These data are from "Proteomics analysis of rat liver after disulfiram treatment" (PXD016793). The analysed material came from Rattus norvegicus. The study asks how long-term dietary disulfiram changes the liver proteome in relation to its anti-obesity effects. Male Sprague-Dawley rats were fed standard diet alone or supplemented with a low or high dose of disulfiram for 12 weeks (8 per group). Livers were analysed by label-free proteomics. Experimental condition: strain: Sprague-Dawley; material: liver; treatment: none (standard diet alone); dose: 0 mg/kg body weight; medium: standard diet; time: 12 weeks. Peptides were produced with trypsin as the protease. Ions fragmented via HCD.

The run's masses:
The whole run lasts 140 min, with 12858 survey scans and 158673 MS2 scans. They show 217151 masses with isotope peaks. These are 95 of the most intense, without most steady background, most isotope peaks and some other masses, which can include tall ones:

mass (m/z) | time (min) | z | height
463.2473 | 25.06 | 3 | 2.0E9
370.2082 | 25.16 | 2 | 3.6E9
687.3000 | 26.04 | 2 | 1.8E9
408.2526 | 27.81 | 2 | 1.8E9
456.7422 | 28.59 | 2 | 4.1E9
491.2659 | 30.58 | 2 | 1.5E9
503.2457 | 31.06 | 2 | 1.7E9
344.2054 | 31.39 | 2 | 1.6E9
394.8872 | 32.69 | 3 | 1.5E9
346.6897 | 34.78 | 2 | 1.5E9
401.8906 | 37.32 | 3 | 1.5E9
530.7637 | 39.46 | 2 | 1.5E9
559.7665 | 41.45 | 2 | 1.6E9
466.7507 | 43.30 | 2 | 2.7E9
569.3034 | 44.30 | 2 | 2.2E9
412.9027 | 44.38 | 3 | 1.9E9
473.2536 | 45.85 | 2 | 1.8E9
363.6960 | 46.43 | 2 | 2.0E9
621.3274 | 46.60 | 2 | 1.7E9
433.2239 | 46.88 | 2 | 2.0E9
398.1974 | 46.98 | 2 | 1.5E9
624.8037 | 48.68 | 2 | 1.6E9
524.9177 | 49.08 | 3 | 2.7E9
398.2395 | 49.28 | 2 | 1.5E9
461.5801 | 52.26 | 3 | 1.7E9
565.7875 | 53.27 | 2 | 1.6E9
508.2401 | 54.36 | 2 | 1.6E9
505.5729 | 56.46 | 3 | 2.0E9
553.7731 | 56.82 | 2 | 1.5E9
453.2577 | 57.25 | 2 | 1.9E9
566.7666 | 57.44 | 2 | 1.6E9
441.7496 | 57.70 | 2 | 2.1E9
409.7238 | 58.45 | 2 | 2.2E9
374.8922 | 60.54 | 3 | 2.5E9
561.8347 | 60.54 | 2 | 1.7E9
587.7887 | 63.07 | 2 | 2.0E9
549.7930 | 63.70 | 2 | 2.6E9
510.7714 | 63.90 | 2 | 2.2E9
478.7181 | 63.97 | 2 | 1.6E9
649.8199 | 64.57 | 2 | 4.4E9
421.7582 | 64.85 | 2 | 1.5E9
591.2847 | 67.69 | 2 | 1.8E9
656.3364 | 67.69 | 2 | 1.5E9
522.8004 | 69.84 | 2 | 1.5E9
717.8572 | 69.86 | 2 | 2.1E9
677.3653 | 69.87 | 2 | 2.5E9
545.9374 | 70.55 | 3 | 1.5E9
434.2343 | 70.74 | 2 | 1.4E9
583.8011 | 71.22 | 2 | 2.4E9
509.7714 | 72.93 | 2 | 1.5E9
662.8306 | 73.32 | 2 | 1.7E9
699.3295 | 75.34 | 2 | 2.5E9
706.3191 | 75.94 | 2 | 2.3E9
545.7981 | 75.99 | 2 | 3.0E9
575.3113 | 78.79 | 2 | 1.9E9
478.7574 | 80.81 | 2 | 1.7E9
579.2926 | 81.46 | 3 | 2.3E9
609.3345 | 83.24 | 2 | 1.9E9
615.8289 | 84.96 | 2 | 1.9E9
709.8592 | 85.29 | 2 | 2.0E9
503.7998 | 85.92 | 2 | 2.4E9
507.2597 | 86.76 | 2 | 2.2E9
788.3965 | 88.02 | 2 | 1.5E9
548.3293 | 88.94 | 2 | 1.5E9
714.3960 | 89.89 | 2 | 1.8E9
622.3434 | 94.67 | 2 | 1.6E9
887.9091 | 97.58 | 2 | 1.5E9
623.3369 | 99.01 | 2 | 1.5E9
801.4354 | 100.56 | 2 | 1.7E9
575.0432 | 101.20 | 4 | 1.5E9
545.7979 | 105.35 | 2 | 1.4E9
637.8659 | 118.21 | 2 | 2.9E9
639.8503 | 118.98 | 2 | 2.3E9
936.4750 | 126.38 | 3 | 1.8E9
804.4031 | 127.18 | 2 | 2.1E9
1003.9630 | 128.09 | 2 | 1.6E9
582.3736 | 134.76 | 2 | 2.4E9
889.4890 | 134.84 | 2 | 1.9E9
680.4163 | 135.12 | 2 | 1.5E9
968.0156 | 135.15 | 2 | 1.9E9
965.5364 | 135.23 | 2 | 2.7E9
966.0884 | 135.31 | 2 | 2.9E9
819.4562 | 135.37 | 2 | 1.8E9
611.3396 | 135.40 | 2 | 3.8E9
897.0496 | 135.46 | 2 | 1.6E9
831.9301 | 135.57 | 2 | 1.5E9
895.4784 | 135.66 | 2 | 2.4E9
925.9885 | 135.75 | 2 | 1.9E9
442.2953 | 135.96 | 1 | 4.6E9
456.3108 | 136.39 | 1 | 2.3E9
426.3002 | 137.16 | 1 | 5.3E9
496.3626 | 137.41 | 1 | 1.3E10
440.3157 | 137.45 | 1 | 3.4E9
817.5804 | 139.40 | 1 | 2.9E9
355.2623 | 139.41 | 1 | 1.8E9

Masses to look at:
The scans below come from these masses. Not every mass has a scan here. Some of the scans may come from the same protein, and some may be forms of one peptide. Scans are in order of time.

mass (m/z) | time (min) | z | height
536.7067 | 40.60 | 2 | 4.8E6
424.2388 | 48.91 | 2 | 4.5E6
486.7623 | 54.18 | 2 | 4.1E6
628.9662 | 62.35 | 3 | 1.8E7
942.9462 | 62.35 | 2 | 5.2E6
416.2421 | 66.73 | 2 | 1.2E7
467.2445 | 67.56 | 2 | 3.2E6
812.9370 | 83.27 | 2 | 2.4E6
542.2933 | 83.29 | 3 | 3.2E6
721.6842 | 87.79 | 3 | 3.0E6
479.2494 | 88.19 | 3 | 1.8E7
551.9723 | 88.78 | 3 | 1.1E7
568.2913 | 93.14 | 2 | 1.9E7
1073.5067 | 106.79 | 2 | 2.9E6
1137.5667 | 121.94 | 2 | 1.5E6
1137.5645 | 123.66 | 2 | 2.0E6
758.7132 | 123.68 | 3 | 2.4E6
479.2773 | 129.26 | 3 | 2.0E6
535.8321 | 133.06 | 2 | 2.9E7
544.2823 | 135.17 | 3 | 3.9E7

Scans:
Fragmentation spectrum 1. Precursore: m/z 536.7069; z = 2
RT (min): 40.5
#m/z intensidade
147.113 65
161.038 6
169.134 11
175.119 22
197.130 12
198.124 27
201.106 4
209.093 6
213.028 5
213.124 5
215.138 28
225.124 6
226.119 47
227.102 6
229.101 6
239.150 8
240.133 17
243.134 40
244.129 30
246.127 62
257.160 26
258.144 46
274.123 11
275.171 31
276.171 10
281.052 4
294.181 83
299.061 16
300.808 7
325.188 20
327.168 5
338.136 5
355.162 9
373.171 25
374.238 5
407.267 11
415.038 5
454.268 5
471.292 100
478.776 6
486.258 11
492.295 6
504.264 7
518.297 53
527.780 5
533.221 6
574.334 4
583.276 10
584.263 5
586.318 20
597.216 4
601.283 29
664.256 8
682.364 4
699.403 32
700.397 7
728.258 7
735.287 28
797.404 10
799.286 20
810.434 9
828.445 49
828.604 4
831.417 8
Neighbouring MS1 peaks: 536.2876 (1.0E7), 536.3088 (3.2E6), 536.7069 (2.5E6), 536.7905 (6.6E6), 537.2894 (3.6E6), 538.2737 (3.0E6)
Fragment assignments:
175.119  y1
597.216  y4
728.258  y5
799.286  y6
274.123  b2
664.256  y5-CH4SO
246.127  a2
Proposed peptide: C[Carbamidomethyl]IAMC[Carbamidomethyl]M[Oxidation]DR - likely; alternatively C[Carbamidomethyl]IAM[Oxidation]C[Carbamidomethyl]MDR - long shot
Positional isomers that this scan does not fully resolve.
Protein: Mitochondrial import inner membrane translocase subunit Tim13 (Timm13, P62076)

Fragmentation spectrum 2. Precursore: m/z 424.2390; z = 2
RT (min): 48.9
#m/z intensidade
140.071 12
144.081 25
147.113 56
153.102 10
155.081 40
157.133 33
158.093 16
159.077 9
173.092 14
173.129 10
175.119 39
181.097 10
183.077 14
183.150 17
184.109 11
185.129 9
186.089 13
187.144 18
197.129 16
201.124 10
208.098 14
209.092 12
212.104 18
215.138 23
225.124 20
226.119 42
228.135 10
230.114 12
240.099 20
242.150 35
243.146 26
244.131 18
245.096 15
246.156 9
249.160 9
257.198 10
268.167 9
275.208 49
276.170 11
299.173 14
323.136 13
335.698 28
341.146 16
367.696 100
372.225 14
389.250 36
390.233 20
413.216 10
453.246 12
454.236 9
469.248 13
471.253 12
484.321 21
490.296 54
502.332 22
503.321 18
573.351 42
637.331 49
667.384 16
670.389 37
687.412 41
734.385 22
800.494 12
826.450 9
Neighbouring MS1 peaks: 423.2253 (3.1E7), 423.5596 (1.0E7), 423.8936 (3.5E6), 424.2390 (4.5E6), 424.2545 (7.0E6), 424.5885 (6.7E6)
Fragment assignments:
175.119  y1
276.170  y2
389.250  y3
490.296  y4
637.331  y5
734.385  y6
367.696  y6(2+)
158.093  y1-NH3
372.225  y3-NH3
670.389  y6-CH4SO
335.698  y6-CH4SO(2+)
183.150  a2
Proposed peptide: LPM[Oxidation]TITR - near certain
Protein: ATP-binding cassette, subfamily G (WHITE), member 3 (Abcg3l1, D4A896)

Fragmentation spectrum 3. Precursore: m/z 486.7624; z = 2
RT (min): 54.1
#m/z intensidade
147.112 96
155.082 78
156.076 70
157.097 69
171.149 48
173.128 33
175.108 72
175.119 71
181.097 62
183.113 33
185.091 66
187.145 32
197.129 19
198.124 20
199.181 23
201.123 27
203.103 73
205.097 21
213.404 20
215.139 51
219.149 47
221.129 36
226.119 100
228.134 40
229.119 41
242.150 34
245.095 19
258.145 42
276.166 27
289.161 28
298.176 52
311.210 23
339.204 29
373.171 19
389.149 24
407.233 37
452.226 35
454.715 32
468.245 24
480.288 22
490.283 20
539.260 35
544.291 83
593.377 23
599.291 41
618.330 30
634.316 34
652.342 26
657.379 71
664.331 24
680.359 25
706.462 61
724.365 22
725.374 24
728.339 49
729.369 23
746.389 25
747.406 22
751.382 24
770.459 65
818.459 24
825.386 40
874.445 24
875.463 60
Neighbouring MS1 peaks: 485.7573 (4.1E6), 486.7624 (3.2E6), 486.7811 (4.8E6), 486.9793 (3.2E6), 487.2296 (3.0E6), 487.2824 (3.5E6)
Fragment assignments:
147.112  y1
634.316  y5
747.406  y6
818.459  y7
875.463  y8
155.082  b2
226.119  b3
339.204  b4
599.291  b6
452.226  b5-H2O
198.124  a3
311.210  a4
242.150  int(GAI)
389.149  int(MEQ)
Proposed peptide: PGAIMEQVK - near certain
Protein: Mitochondrial import inner membrane translocase subunit Tim13 (Timm13, P62076)

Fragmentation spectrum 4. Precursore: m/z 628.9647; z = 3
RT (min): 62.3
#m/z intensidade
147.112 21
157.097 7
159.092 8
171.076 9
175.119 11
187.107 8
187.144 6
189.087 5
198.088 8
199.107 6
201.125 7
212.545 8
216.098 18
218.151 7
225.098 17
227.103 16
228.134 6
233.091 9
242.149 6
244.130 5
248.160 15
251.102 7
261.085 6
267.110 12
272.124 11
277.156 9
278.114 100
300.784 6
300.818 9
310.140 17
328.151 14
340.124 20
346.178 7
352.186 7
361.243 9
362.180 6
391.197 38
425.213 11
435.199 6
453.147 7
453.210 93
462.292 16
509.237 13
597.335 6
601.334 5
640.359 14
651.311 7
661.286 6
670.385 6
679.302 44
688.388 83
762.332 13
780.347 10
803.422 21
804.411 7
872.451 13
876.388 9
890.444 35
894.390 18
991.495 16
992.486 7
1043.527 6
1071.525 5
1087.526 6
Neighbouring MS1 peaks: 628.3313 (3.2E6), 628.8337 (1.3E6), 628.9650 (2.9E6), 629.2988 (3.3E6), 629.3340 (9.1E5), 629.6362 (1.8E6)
Fragment assignments:
147.112  y1
248.160  y2
361.243  y3
462.292  y4
688.388  y6
803.422  y7
890.444  y8
991.495  y9
225.098  b2
340.124  b3
453.210  b4
679.302  b6
780.347  b7
894.390  b8
670.385  y6-H2O
1087.526  y10-H2O
435.199  b4-H2O
661.286  b6-H2O
762.332  b7-H2O
876.388  b8-H2O
425.213  a4
651.311  a6
171.076  int(TS-H2O)
189.087  int(TS)
198.088  int(TN-H2O)
199.107  int(PE-CO)
216.098  int(TN)
227.103  int(PE)
310.140  int(PET-H2O)
328.151  int(PET)
Proposed peptide: HSDLPETNTSDPETLTK - near certain
Protein: ATP-binding cassette, subfamily G (WHITE), member 3 (Abcg3l1, D4A896)

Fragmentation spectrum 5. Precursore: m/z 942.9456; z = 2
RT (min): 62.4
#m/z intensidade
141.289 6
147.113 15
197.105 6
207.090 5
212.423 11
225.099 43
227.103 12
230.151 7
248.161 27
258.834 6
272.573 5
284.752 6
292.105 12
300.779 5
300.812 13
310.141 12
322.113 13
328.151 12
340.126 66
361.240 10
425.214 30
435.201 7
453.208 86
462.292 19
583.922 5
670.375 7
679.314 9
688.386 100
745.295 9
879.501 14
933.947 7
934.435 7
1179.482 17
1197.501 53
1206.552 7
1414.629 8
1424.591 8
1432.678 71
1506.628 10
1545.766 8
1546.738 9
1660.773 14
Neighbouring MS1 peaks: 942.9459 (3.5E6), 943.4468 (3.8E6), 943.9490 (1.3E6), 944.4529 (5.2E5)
Same neutral mass as scan 4, at another charge and at about the same time. The peaks in common include scan 4's b2, b3, b4, y1, y2, y3, y4 and y6.
Fragment assignments:
147.113  y1
248.161  y2
361.240  y3
462.292  y4
688.386  y6
1432.678  y13
1545.766  y14
1660.773  y15
225.099  b2
340.126  b3
453.208  b4
1197.501  b11
230.151  y2-H2O
670.375  y6-H2O
207.090  b2-H2O
322.113  b3-H2O
435.201  b4-H2O
1179.482  b11-H2O
1506.628  b14-H2O
197.105  a2
425.214  a4
933.947  precursor-H2O(2+)
934.435  precursor-NH3(2+)
227.103  int(PE)
310.141  int(PET-H2O)
328.151  int(PET)
Proposed peptide: HSDLPETNTSDPETLTK - near certain
Protein: ATP-binding cassette, subfamily G (WHITE), member 3 (Abcg3l1, D4A896)

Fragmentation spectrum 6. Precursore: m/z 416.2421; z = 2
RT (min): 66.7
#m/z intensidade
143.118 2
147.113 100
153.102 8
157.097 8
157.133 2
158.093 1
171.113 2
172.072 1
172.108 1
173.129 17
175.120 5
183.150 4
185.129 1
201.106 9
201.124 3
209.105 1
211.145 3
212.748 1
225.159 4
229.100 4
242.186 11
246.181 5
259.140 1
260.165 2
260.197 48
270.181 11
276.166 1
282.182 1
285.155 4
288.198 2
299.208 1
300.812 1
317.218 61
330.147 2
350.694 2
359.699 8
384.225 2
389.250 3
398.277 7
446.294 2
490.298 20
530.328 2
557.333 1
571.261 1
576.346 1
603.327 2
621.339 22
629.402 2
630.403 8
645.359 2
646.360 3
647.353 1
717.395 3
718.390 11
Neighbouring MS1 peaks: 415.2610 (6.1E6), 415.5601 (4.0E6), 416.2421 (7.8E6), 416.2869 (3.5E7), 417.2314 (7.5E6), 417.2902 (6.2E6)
Compared with scan 2, this peptide measures about 15.99 Da lighter. Shared peaks include scan 2's y1, y2, y3 and y4. Shifted by that mass, divided by the ion's charge: that scan's y5 to 621.339, y6 to 718.390, y6(2+) to 359.699.
Fragment assignments:
175.120  y1
276.166  y2
389.250  y3
490.298  y4
621.339  y5
718.390  y6
359.699  y6(2+)
211.145  b2
158.093  y1-NH3
259.140  y2-NH3
603.327  y5-H2O
350.694  y6-H2O(2+)
183.150  a2
Proposed peptide: LPMTITR - near certain
Protein: ATP-binding cassette, subfamily G (WHITE), member 3 (Abcg3l1, D4A896)

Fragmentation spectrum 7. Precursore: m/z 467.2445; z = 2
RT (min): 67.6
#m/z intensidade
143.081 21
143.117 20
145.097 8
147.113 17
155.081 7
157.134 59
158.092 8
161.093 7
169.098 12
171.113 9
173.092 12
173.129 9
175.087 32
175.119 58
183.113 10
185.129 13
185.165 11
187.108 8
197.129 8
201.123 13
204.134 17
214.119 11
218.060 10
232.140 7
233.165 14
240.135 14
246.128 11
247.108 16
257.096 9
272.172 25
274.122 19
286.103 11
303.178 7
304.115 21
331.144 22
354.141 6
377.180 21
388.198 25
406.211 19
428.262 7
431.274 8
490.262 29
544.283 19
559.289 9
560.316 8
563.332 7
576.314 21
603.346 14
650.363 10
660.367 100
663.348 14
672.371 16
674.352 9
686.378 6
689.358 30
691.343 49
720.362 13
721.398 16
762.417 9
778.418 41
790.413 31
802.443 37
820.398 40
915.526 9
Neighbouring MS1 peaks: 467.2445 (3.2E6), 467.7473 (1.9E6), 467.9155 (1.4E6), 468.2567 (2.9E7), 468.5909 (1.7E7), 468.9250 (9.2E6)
Fragment assignments:
175.119  y1
232.140  y2
303.178  y3
674.352  y6
802.443  y7
158.092  y1-NH3
Proposed peptide: MKEELAGR - likely
Protein: E3 ubiquitin-protein ligase TRIM50 (Trim50, Q810I1), if the peptide is right

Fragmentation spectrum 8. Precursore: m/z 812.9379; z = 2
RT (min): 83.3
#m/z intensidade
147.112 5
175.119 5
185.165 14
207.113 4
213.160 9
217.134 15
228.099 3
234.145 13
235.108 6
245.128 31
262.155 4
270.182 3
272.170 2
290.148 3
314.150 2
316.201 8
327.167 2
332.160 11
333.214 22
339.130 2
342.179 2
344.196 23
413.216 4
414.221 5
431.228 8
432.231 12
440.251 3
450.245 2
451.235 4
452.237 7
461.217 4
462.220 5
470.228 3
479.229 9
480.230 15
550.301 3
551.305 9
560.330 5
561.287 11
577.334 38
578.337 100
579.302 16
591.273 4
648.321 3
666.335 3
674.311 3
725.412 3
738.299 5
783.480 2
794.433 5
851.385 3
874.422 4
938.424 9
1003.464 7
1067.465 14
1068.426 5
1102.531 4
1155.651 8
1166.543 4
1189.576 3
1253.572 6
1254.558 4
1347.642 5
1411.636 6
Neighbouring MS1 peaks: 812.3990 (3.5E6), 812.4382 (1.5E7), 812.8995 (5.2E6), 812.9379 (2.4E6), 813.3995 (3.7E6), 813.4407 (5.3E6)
Fragment assignments: none made
Proposed peptide: unidentified

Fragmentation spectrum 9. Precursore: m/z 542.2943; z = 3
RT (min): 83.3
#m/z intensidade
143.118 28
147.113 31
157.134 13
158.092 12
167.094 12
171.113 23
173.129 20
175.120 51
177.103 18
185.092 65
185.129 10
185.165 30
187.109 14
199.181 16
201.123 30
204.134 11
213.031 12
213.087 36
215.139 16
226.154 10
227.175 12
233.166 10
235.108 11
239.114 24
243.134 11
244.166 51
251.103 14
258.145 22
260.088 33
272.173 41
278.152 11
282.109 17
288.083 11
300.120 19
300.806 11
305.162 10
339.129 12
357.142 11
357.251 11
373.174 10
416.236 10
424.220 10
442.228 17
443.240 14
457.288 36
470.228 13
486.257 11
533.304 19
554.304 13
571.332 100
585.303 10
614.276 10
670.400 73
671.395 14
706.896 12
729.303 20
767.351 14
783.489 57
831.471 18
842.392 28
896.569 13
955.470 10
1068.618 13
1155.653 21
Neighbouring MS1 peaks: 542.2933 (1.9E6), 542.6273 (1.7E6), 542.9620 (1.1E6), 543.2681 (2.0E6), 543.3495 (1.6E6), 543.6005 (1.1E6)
Fragment assignments:
175.120  y1
272.173  y2
457.288  y4
571.332  y5
670.400  y6
783.489  y7
896.569  y8
1068.618  y10
1155.653  y11
706.896  y14(2+)
213.087  b2
300.120  b3
357.142  b4
470.228  b5
614.276  b7
729.303  b8
842.392  b9
955.470  b10
158.092  y1-NH3
554.304  y5-NH3
282.109  b3-H2O
339.129  b4-H2O
185.092  a2
442.228  a5
143.118  int(GL-CO)
171.113  int(GL)
173.129  int(LS-CO)
199.181  int(IL-CO)
201.123  int(LS)
226.154  int(KP)
227.175  int(IL)
258.145  int(SGL)
260.088  int(SGD)
373.174  int(LSGD)
Proposed peptide: DPSGLSGDILVNGKPR - very likely; alternatively PDSGLSGDILVNGKPR - long shot
These differ by one swap of neighbours.
Protein: ATP-binding cassette, subfamily G (WHITE), member 3 (Abcg3l1, D4A896)

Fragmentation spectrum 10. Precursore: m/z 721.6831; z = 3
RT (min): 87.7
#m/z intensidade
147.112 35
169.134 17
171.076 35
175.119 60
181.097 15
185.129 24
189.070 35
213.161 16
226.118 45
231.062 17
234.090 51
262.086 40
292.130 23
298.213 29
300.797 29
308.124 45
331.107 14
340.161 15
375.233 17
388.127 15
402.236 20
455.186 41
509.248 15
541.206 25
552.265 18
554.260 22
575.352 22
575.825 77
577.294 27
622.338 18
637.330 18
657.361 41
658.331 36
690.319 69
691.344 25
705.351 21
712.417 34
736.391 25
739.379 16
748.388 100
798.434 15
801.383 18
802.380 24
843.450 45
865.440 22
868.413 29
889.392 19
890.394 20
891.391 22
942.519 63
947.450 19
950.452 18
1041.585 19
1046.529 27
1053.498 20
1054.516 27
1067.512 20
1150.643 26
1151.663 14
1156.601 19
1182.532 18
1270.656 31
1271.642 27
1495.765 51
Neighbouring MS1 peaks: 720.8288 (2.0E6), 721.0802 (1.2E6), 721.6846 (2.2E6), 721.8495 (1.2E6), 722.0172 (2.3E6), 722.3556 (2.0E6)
Fragment assignments:
175.119  y1
375.233  y3
575.352  y5
712.417  y6
843.450  y7
942.519  y8
1041.585  y9
1156.601  y10
1270.656  y11
1495.765  y13
748.388  y13(2+)
262.086  b2
691.344  y12-NH3(2+)
739.379  y13-H2O(2+)
331.107  b3-H2O
388.127  b4-H2O
234.090  a2
308.124  int(SGY)
340.161  int(PQN)
455.186  int(PQND)
554.260  int(PQNDV)
Proposed peptide: C[Carbamidomethyl]TSGYVPQNDVVMHTVTVR - near certain
Protein: ATP-binding cassette, subfamily G (WHITE), member 3 (Abcg3l1, D4A896)

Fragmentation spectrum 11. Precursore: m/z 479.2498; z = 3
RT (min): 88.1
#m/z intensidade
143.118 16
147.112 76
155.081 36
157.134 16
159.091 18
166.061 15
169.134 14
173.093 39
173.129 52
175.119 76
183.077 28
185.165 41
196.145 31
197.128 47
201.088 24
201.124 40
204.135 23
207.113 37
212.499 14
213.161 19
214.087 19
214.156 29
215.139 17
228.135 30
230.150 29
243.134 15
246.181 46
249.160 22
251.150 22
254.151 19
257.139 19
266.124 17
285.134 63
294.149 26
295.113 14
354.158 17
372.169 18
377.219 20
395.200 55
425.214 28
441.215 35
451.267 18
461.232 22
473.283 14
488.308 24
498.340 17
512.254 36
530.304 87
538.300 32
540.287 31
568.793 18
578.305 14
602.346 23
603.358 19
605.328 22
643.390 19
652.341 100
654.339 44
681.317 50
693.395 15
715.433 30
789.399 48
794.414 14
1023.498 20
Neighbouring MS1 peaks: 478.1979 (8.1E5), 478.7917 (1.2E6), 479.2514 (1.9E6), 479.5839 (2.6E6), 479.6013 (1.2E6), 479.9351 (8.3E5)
Fragment assignments:
175.119  y1
425.214  y3
538.300  y4
652.341  y5
789.399  y6
395.200  y6(2+)
1023.498  y8
512.254  y8(2+)
568.793  y9(2+)
201.088  b2
183.077  b2-H2O
441.215  b8-NH3(2+)
173.093  a2
354.158  int(SFH-H2O)
372.169  int(SFH)
Proposed peptide: EAVLSFHNISYR - near certain
Protein: ATP-binding cassette, subfamily G (WHITE), member 3 (Abcg3l1, D4A896)
Likely co-fragmented peptide: HLETAEILGANIR (3+, m/z 479.60): b2 251.150, y4 473.283, y5 530.304, y6 643.390, b6 681.317

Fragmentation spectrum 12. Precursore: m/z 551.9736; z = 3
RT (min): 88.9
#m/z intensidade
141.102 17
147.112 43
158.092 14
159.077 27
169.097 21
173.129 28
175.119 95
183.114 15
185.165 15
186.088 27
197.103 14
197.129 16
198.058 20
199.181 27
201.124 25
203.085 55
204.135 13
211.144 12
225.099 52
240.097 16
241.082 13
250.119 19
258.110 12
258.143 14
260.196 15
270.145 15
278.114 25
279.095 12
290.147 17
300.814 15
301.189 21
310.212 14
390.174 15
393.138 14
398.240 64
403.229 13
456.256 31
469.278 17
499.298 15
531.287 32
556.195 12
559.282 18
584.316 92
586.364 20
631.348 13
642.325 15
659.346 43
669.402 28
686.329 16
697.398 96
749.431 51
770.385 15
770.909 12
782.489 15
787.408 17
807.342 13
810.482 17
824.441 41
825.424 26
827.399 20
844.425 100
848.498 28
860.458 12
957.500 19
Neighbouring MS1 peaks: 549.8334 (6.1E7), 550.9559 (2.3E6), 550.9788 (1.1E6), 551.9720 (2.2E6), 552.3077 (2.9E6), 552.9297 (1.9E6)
Fragment assignments:
175.119  y1
290.147  y2
403.229  y3
531.287  y4
659.346  y5
787.408  y6
844.425  y7
957.500  y8
456.256  b4
584.316  b5
697.398  b6
810.482  b7
158.092  y1-NH3
642.325  y5-NH3
770.385  y6-NH3
827.399  y7-NH3
669.402  a6
782.489  a7
Proposed peptide: ARLDQLLGQQQLDR - likely; alternatively ARLDQILGQQQLDR - long shot
These differ only by I and L, which have the same mass.
Protein: ATP-binding cassette, subfamily G (WHITE), member 3 (Abcg3l1, D4A896)
Likely co-fragmented peptide: NYDYILSTGC[Carbamidomethyl]APPGK (3+, m/z 552.60): y1 147.112, y2 204.135, b2 278.114, y3 301.189, b3 393.138, y4 398.240, y5 469.278, y7 686.329

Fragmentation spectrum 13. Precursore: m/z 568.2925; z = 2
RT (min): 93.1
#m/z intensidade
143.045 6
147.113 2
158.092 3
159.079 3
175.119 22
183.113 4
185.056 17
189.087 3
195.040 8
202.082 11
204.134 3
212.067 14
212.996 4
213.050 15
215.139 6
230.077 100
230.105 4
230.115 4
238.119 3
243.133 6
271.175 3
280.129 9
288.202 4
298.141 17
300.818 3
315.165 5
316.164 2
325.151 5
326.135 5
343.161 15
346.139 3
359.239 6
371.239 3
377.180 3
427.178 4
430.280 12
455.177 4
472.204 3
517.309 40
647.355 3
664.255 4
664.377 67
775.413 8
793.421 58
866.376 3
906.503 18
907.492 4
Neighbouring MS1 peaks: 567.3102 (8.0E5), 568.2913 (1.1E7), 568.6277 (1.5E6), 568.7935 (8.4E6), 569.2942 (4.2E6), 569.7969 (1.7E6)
Fragment assignments:
175.119  y1
288.202  y2
359.239  y3
430.280  y4
517.309  y5
664.377  y6
793.421  y7
906.503  y8
230.077  b2
343.161  b3
472.204  b4
158.092  y1-NH3
271.175  y2-NH3
647.355  y6-NH3
775.413  y7-H2O
212.067  b2-H2O
213.050  b2-NH3
325.151  b3-H2O
326.135  b3-NH3
455.177  b4-NH3
202.082  a2
315.165  a3
215.139  int(LE-CO)
230.115  int(SAA)
243.133  int(LE)
377.180  int(FSAA)
Proposed peptide: DNLEFSAALR - near certain
Protein: ATP-binding cassette, subfamily G (WHITE), member 3 (Abcg3l1, D4A896)

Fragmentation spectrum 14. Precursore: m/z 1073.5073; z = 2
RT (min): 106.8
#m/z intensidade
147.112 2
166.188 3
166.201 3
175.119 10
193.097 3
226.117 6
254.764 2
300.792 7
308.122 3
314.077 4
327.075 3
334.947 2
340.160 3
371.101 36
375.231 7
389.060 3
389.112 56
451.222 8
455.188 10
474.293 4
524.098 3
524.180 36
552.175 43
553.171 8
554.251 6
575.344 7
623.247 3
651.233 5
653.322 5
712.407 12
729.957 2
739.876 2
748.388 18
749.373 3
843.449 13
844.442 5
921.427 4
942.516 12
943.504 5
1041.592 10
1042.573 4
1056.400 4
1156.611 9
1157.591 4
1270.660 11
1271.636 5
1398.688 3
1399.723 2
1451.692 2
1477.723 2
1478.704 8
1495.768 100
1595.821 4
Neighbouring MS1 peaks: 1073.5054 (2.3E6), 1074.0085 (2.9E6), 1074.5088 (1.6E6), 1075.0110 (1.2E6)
Compared with scan 10, the neutral mass is about 17.03 Da lighter. Shared peaks include scan 10's y6, y7, y8, y9, y10, y11, y13 and y13(2+).
Fragment assignments:
175.119  y1
375.231  y3
575.344  y5
712.407  y6
843.449  y7
942.516  y8
1041.592  y9
1156.611  y10
1270.660  y11
1495.768  y13
748.388  y13(2+)
389.112  b4
552.175  b5
651.233  b6
739.876  y13-NH3(2+)
314.077  b3-H2O
371.101  b4-H2O
524.180  a5
623.247  a6
226.117  int(PQ)
308.122  int(SGY)
340.160  int(PQN)
455.188  int(PQND)
653.322  int(PQNDVV)
Proposed peptide: C[Pyro-carbamidomethyl]TSGYVPQNDVVMHTVTVR - likely
Protein: ATP-binding cassette, subfamily G (WHITE), member 3 (Abcg3l1, D4A896), if the peptide is right

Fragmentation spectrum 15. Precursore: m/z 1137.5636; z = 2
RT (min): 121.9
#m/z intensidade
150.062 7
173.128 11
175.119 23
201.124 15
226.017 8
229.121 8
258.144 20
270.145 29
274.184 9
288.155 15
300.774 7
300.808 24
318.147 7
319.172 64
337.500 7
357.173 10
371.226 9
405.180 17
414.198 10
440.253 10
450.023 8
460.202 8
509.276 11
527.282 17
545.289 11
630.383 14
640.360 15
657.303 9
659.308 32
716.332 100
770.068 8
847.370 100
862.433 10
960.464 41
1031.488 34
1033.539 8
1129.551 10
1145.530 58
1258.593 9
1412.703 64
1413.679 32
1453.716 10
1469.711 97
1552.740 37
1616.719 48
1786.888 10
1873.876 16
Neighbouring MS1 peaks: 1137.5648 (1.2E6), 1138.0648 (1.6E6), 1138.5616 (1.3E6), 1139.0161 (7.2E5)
Fragment assignments:
175.119  y1
319.172  y3
659.308  y6
716.332  y7
847.370  y8
960.464  y9
1031.488  y10
1145.530  y11
1412.703  y14
1469.711  y15
1873.876  y19
201.124  b2
288.155  b3
545.289  b6
862.433  b9
270.145  b3-H2O
527.282  b6-H2O
640.360  b7-H2O
173.128  a2
258.144  int(ISG)
318.147  int(GIM[Oxidation])
371.226  int(ISGI)
405.180  int(SGIM[Oxidation])
Proposed peptide: LSSISGIM[Oxidation]GPGLNAIMGPQDGSR - near certain
Protein: ATP-binding cassette, subfamily G (WHITE), member 3 (Abcg3l1, D4A896)

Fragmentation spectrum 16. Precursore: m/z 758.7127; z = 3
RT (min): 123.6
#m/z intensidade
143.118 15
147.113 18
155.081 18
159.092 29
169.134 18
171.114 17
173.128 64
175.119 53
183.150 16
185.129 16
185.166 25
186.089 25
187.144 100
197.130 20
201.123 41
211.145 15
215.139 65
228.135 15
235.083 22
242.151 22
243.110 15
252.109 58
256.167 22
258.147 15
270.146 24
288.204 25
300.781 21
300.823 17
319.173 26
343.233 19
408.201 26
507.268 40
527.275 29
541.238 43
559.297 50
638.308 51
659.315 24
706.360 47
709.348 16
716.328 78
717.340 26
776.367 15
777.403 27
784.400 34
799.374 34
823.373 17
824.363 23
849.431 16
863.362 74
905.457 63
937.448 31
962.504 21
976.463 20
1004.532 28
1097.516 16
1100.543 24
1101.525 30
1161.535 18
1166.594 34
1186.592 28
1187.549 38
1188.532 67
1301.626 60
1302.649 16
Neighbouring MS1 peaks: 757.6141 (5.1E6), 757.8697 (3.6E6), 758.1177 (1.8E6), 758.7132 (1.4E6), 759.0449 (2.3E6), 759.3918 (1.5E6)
Same neutral mass as scan 15, in a different charge state, but 2 min later. A modification may sit on another residue here, which would move the fragments between the two sites. The peaks in common include scan 15's b2, y1, y3, y6 and y7.
Fragment assignments:
175.119  y1
319.173  y3
659.315  y6
716.328  y7
863.362  y8
976.463  y9
1161.535  y11
937.448  y19(2+)
201.123  b2
799.374  y8-CH4SO
905.457  y19-CH4SO(2+)
270.146  b3-H2O
173.128  a2
258.147  int(ISG)
Proposed peptide: LSSISGIMGPGLNAIM[Oxidation]GPQDGSR - very likely
Protein: ATP-binding cassette, subfamily G (WHITE), member 3 (Abcg3l1, D4A896)

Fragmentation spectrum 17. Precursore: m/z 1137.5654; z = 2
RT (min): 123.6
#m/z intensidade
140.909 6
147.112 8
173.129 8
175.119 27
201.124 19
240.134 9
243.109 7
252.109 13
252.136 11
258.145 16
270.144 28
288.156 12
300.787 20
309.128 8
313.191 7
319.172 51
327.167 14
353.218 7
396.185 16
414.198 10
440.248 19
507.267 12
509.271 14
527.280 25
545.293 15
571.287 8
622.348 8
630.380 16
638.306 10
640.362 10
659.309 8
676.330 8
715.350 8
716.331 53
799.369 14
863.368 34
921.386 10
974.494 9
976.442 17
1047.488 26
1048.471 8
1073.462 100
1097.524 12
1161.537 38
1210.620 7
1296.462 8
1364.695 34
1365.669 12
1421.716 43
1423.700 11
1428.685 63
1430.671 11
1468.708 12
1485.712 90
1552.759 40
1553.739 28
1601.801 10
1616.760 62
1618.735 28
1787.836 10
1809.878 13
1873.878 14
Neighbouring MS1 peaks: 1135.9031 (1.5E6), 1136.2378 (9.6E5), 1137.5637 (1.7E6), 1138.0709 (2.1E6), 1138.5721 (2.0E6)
The same neutral mass as scan 16, in a different charge state and at about the same time. Recurring here: scan 16's b2, y1, y3, y6, y7, y8, y9 and y11.
Fragment assignments:
175.119  y1
319.172  y3
659.309  y6
716.331  y7
863.368  y8
976.442  y9
1047.488  y10
1161.537  y11
1428.685  y14
1485.712  y15
1616.760  y16
1873.878  y19
201.124  b2
288.156  b3
545.293  b6
799.369  y8-CH4SO
1364.695  y14-CH4SO
1421.716  y15-CH4SO
1552.759  y16-CH4SO
270.144  b3-H2O
527.280  b6-H2O
640.362  b7-H2O
1210.620  b13-NH3
173.129  a2
240.134  int(ISG-H2O)
258.145  int(ISG)
Proposed peptide: LSSISGIMGPGLNAIM[Oxidation]GPQDGSR - near certain
Protein: ATP-binding cassette, subfamily G (WHITE), member 3 (Abcg3l1, D4A896)

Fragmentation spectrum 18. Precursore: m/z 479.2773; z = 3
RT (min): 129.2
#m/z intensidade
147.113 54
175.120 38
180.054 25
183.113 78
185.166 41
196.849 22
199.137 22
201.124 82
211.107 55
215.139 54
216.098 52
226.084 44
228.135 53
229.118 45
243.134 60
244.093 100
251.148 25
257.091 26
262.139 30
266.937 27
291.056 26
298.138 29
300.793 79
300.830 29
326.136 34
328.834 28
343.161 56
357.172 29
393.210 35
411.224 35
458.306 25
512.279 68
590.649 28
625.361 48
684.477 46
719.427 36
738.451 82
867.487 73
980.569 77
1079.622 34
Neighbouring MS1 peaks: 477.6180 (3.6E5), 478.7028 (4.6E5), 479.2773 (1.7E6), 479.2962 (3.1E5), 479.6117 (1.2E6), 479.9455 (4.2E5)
Fragment assignments:
147.113  y1
262.139  y2
512.279  y4
625.361  y5
738.451  y6
867.487  y7
980.569  y8
1079.622  y9
228.135  b2
357.172  b3
211.107  b2-NH3
343.161  int(NEV)
Proposed peptide: INEVLELLHLDK - near certain
Protein: ATP-binding cassette, subfamily G (WHITE), member 3 (Abcg3l1, D4A896)

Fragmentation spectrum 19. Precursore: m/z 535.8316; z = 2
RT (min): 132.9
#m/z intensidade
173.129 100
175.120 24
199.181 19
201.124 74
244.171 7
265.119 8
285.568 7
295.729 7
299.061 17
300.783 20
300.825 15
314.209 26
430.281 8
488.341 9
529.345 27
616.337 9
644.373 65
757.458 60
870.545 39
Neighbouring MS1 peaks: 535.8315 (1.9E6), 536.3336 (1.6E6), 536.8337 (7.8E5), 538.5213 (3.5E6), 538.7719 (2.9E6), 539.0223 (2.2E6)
Fragment assignments:
175.120  y1
430.281  y4
529.345  y5
644.373  y6
757.458  y7
870.545  y8
201.124  b2
314.209  b3
173.129  a2
Proposed peptide: SLLLDVLAAR - near certain
Protein: ATP-binding cassette, subfamily G (WHITE), member 3 (Abcg3l1, D4A896)

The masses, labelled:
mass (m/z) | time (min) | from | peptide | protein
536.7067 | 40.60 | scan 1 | C[Carbamidomethyl]IAMC[Carbamidomethyl]M[Oxidation]DR (site uncertain) | Timm13
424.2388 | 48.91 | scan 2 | LPM[Oxidation]TITR | Abcg3l1
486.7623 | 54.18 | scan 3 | PGAIMEQVK | Timm13
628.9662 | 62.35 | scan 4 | HSDLPETNTSDPETLTK | Abcg3l1
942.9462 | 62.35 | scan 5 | HSDLPETNTSDPETLTK | Abcg3l1
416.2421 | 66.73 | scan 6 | LPMTITR | Abcg3l1
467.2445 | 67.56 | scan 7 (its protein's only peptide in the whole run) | MKEELAGR (uncertain) | Trim50, if the peptide is right (rests on one peptide)
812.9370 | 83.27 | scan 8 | unknown | -
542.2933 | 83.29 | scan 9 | DPSGLSGDILVNGKPR | Abcg3l1
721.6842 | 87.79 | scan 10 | C[Carbamidomethyl]TSGYVPQNDVVMHTVTVR | Abcg3l1
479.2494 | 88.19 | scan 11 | EAVLSFHNISYR | Abcg3l1
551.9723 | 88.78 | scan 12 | ARLDQLLGQQQLDR (I or L uncertain) | Abcg3l1
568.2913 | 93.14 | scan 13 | DNLEFSAALR | Abcg3l1
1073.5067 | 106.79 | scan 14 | C[Pyro-carbamidomethyl]TSGYVPQNDVVMHTVTVR (uncertain) | Abcg3l1, if the peptide is right
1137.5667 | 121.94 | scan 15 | LSSISGIM[Oxidation]GPGLNAIMGPQDGSR | Abcg3l1
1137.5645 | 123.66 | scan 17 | LSSISGIMGPGLNAIM[Oxidation]GPQDGSR | Abcg3l1
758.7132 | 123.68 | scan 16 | LSSISGIMGPGLNAIM[Oxidation]GPQDGSR | Abcg3l1
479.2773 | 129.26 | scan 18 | INEVLELLHLDK | Abcg3l1
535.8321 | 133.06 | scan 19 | SLLLDVLAAR | Abcg3l1
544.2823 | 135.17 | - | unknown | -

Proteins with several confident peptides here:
- Scans 1 and 3: 2 peptides of Mitochondrial import inner membrane translocase subunit Tim13 (Timm13, P62076). These scans cover residues 19-27 and 65-72 of its 95 residues.
- Scans 2, 4, 5, 6, 9, 10, 11, 12, 13, 15, 16, 17, 18 and 19: 10 peptides of ATP-binding cassette, subfamily G (WHITE), member 3 (Abcg3l1, D4A896). These scans cover residues 17-45, 64-96, 98-113, 119-154, 161-172 and 337-350 of its 658 residues. Scan 14 may belong here too.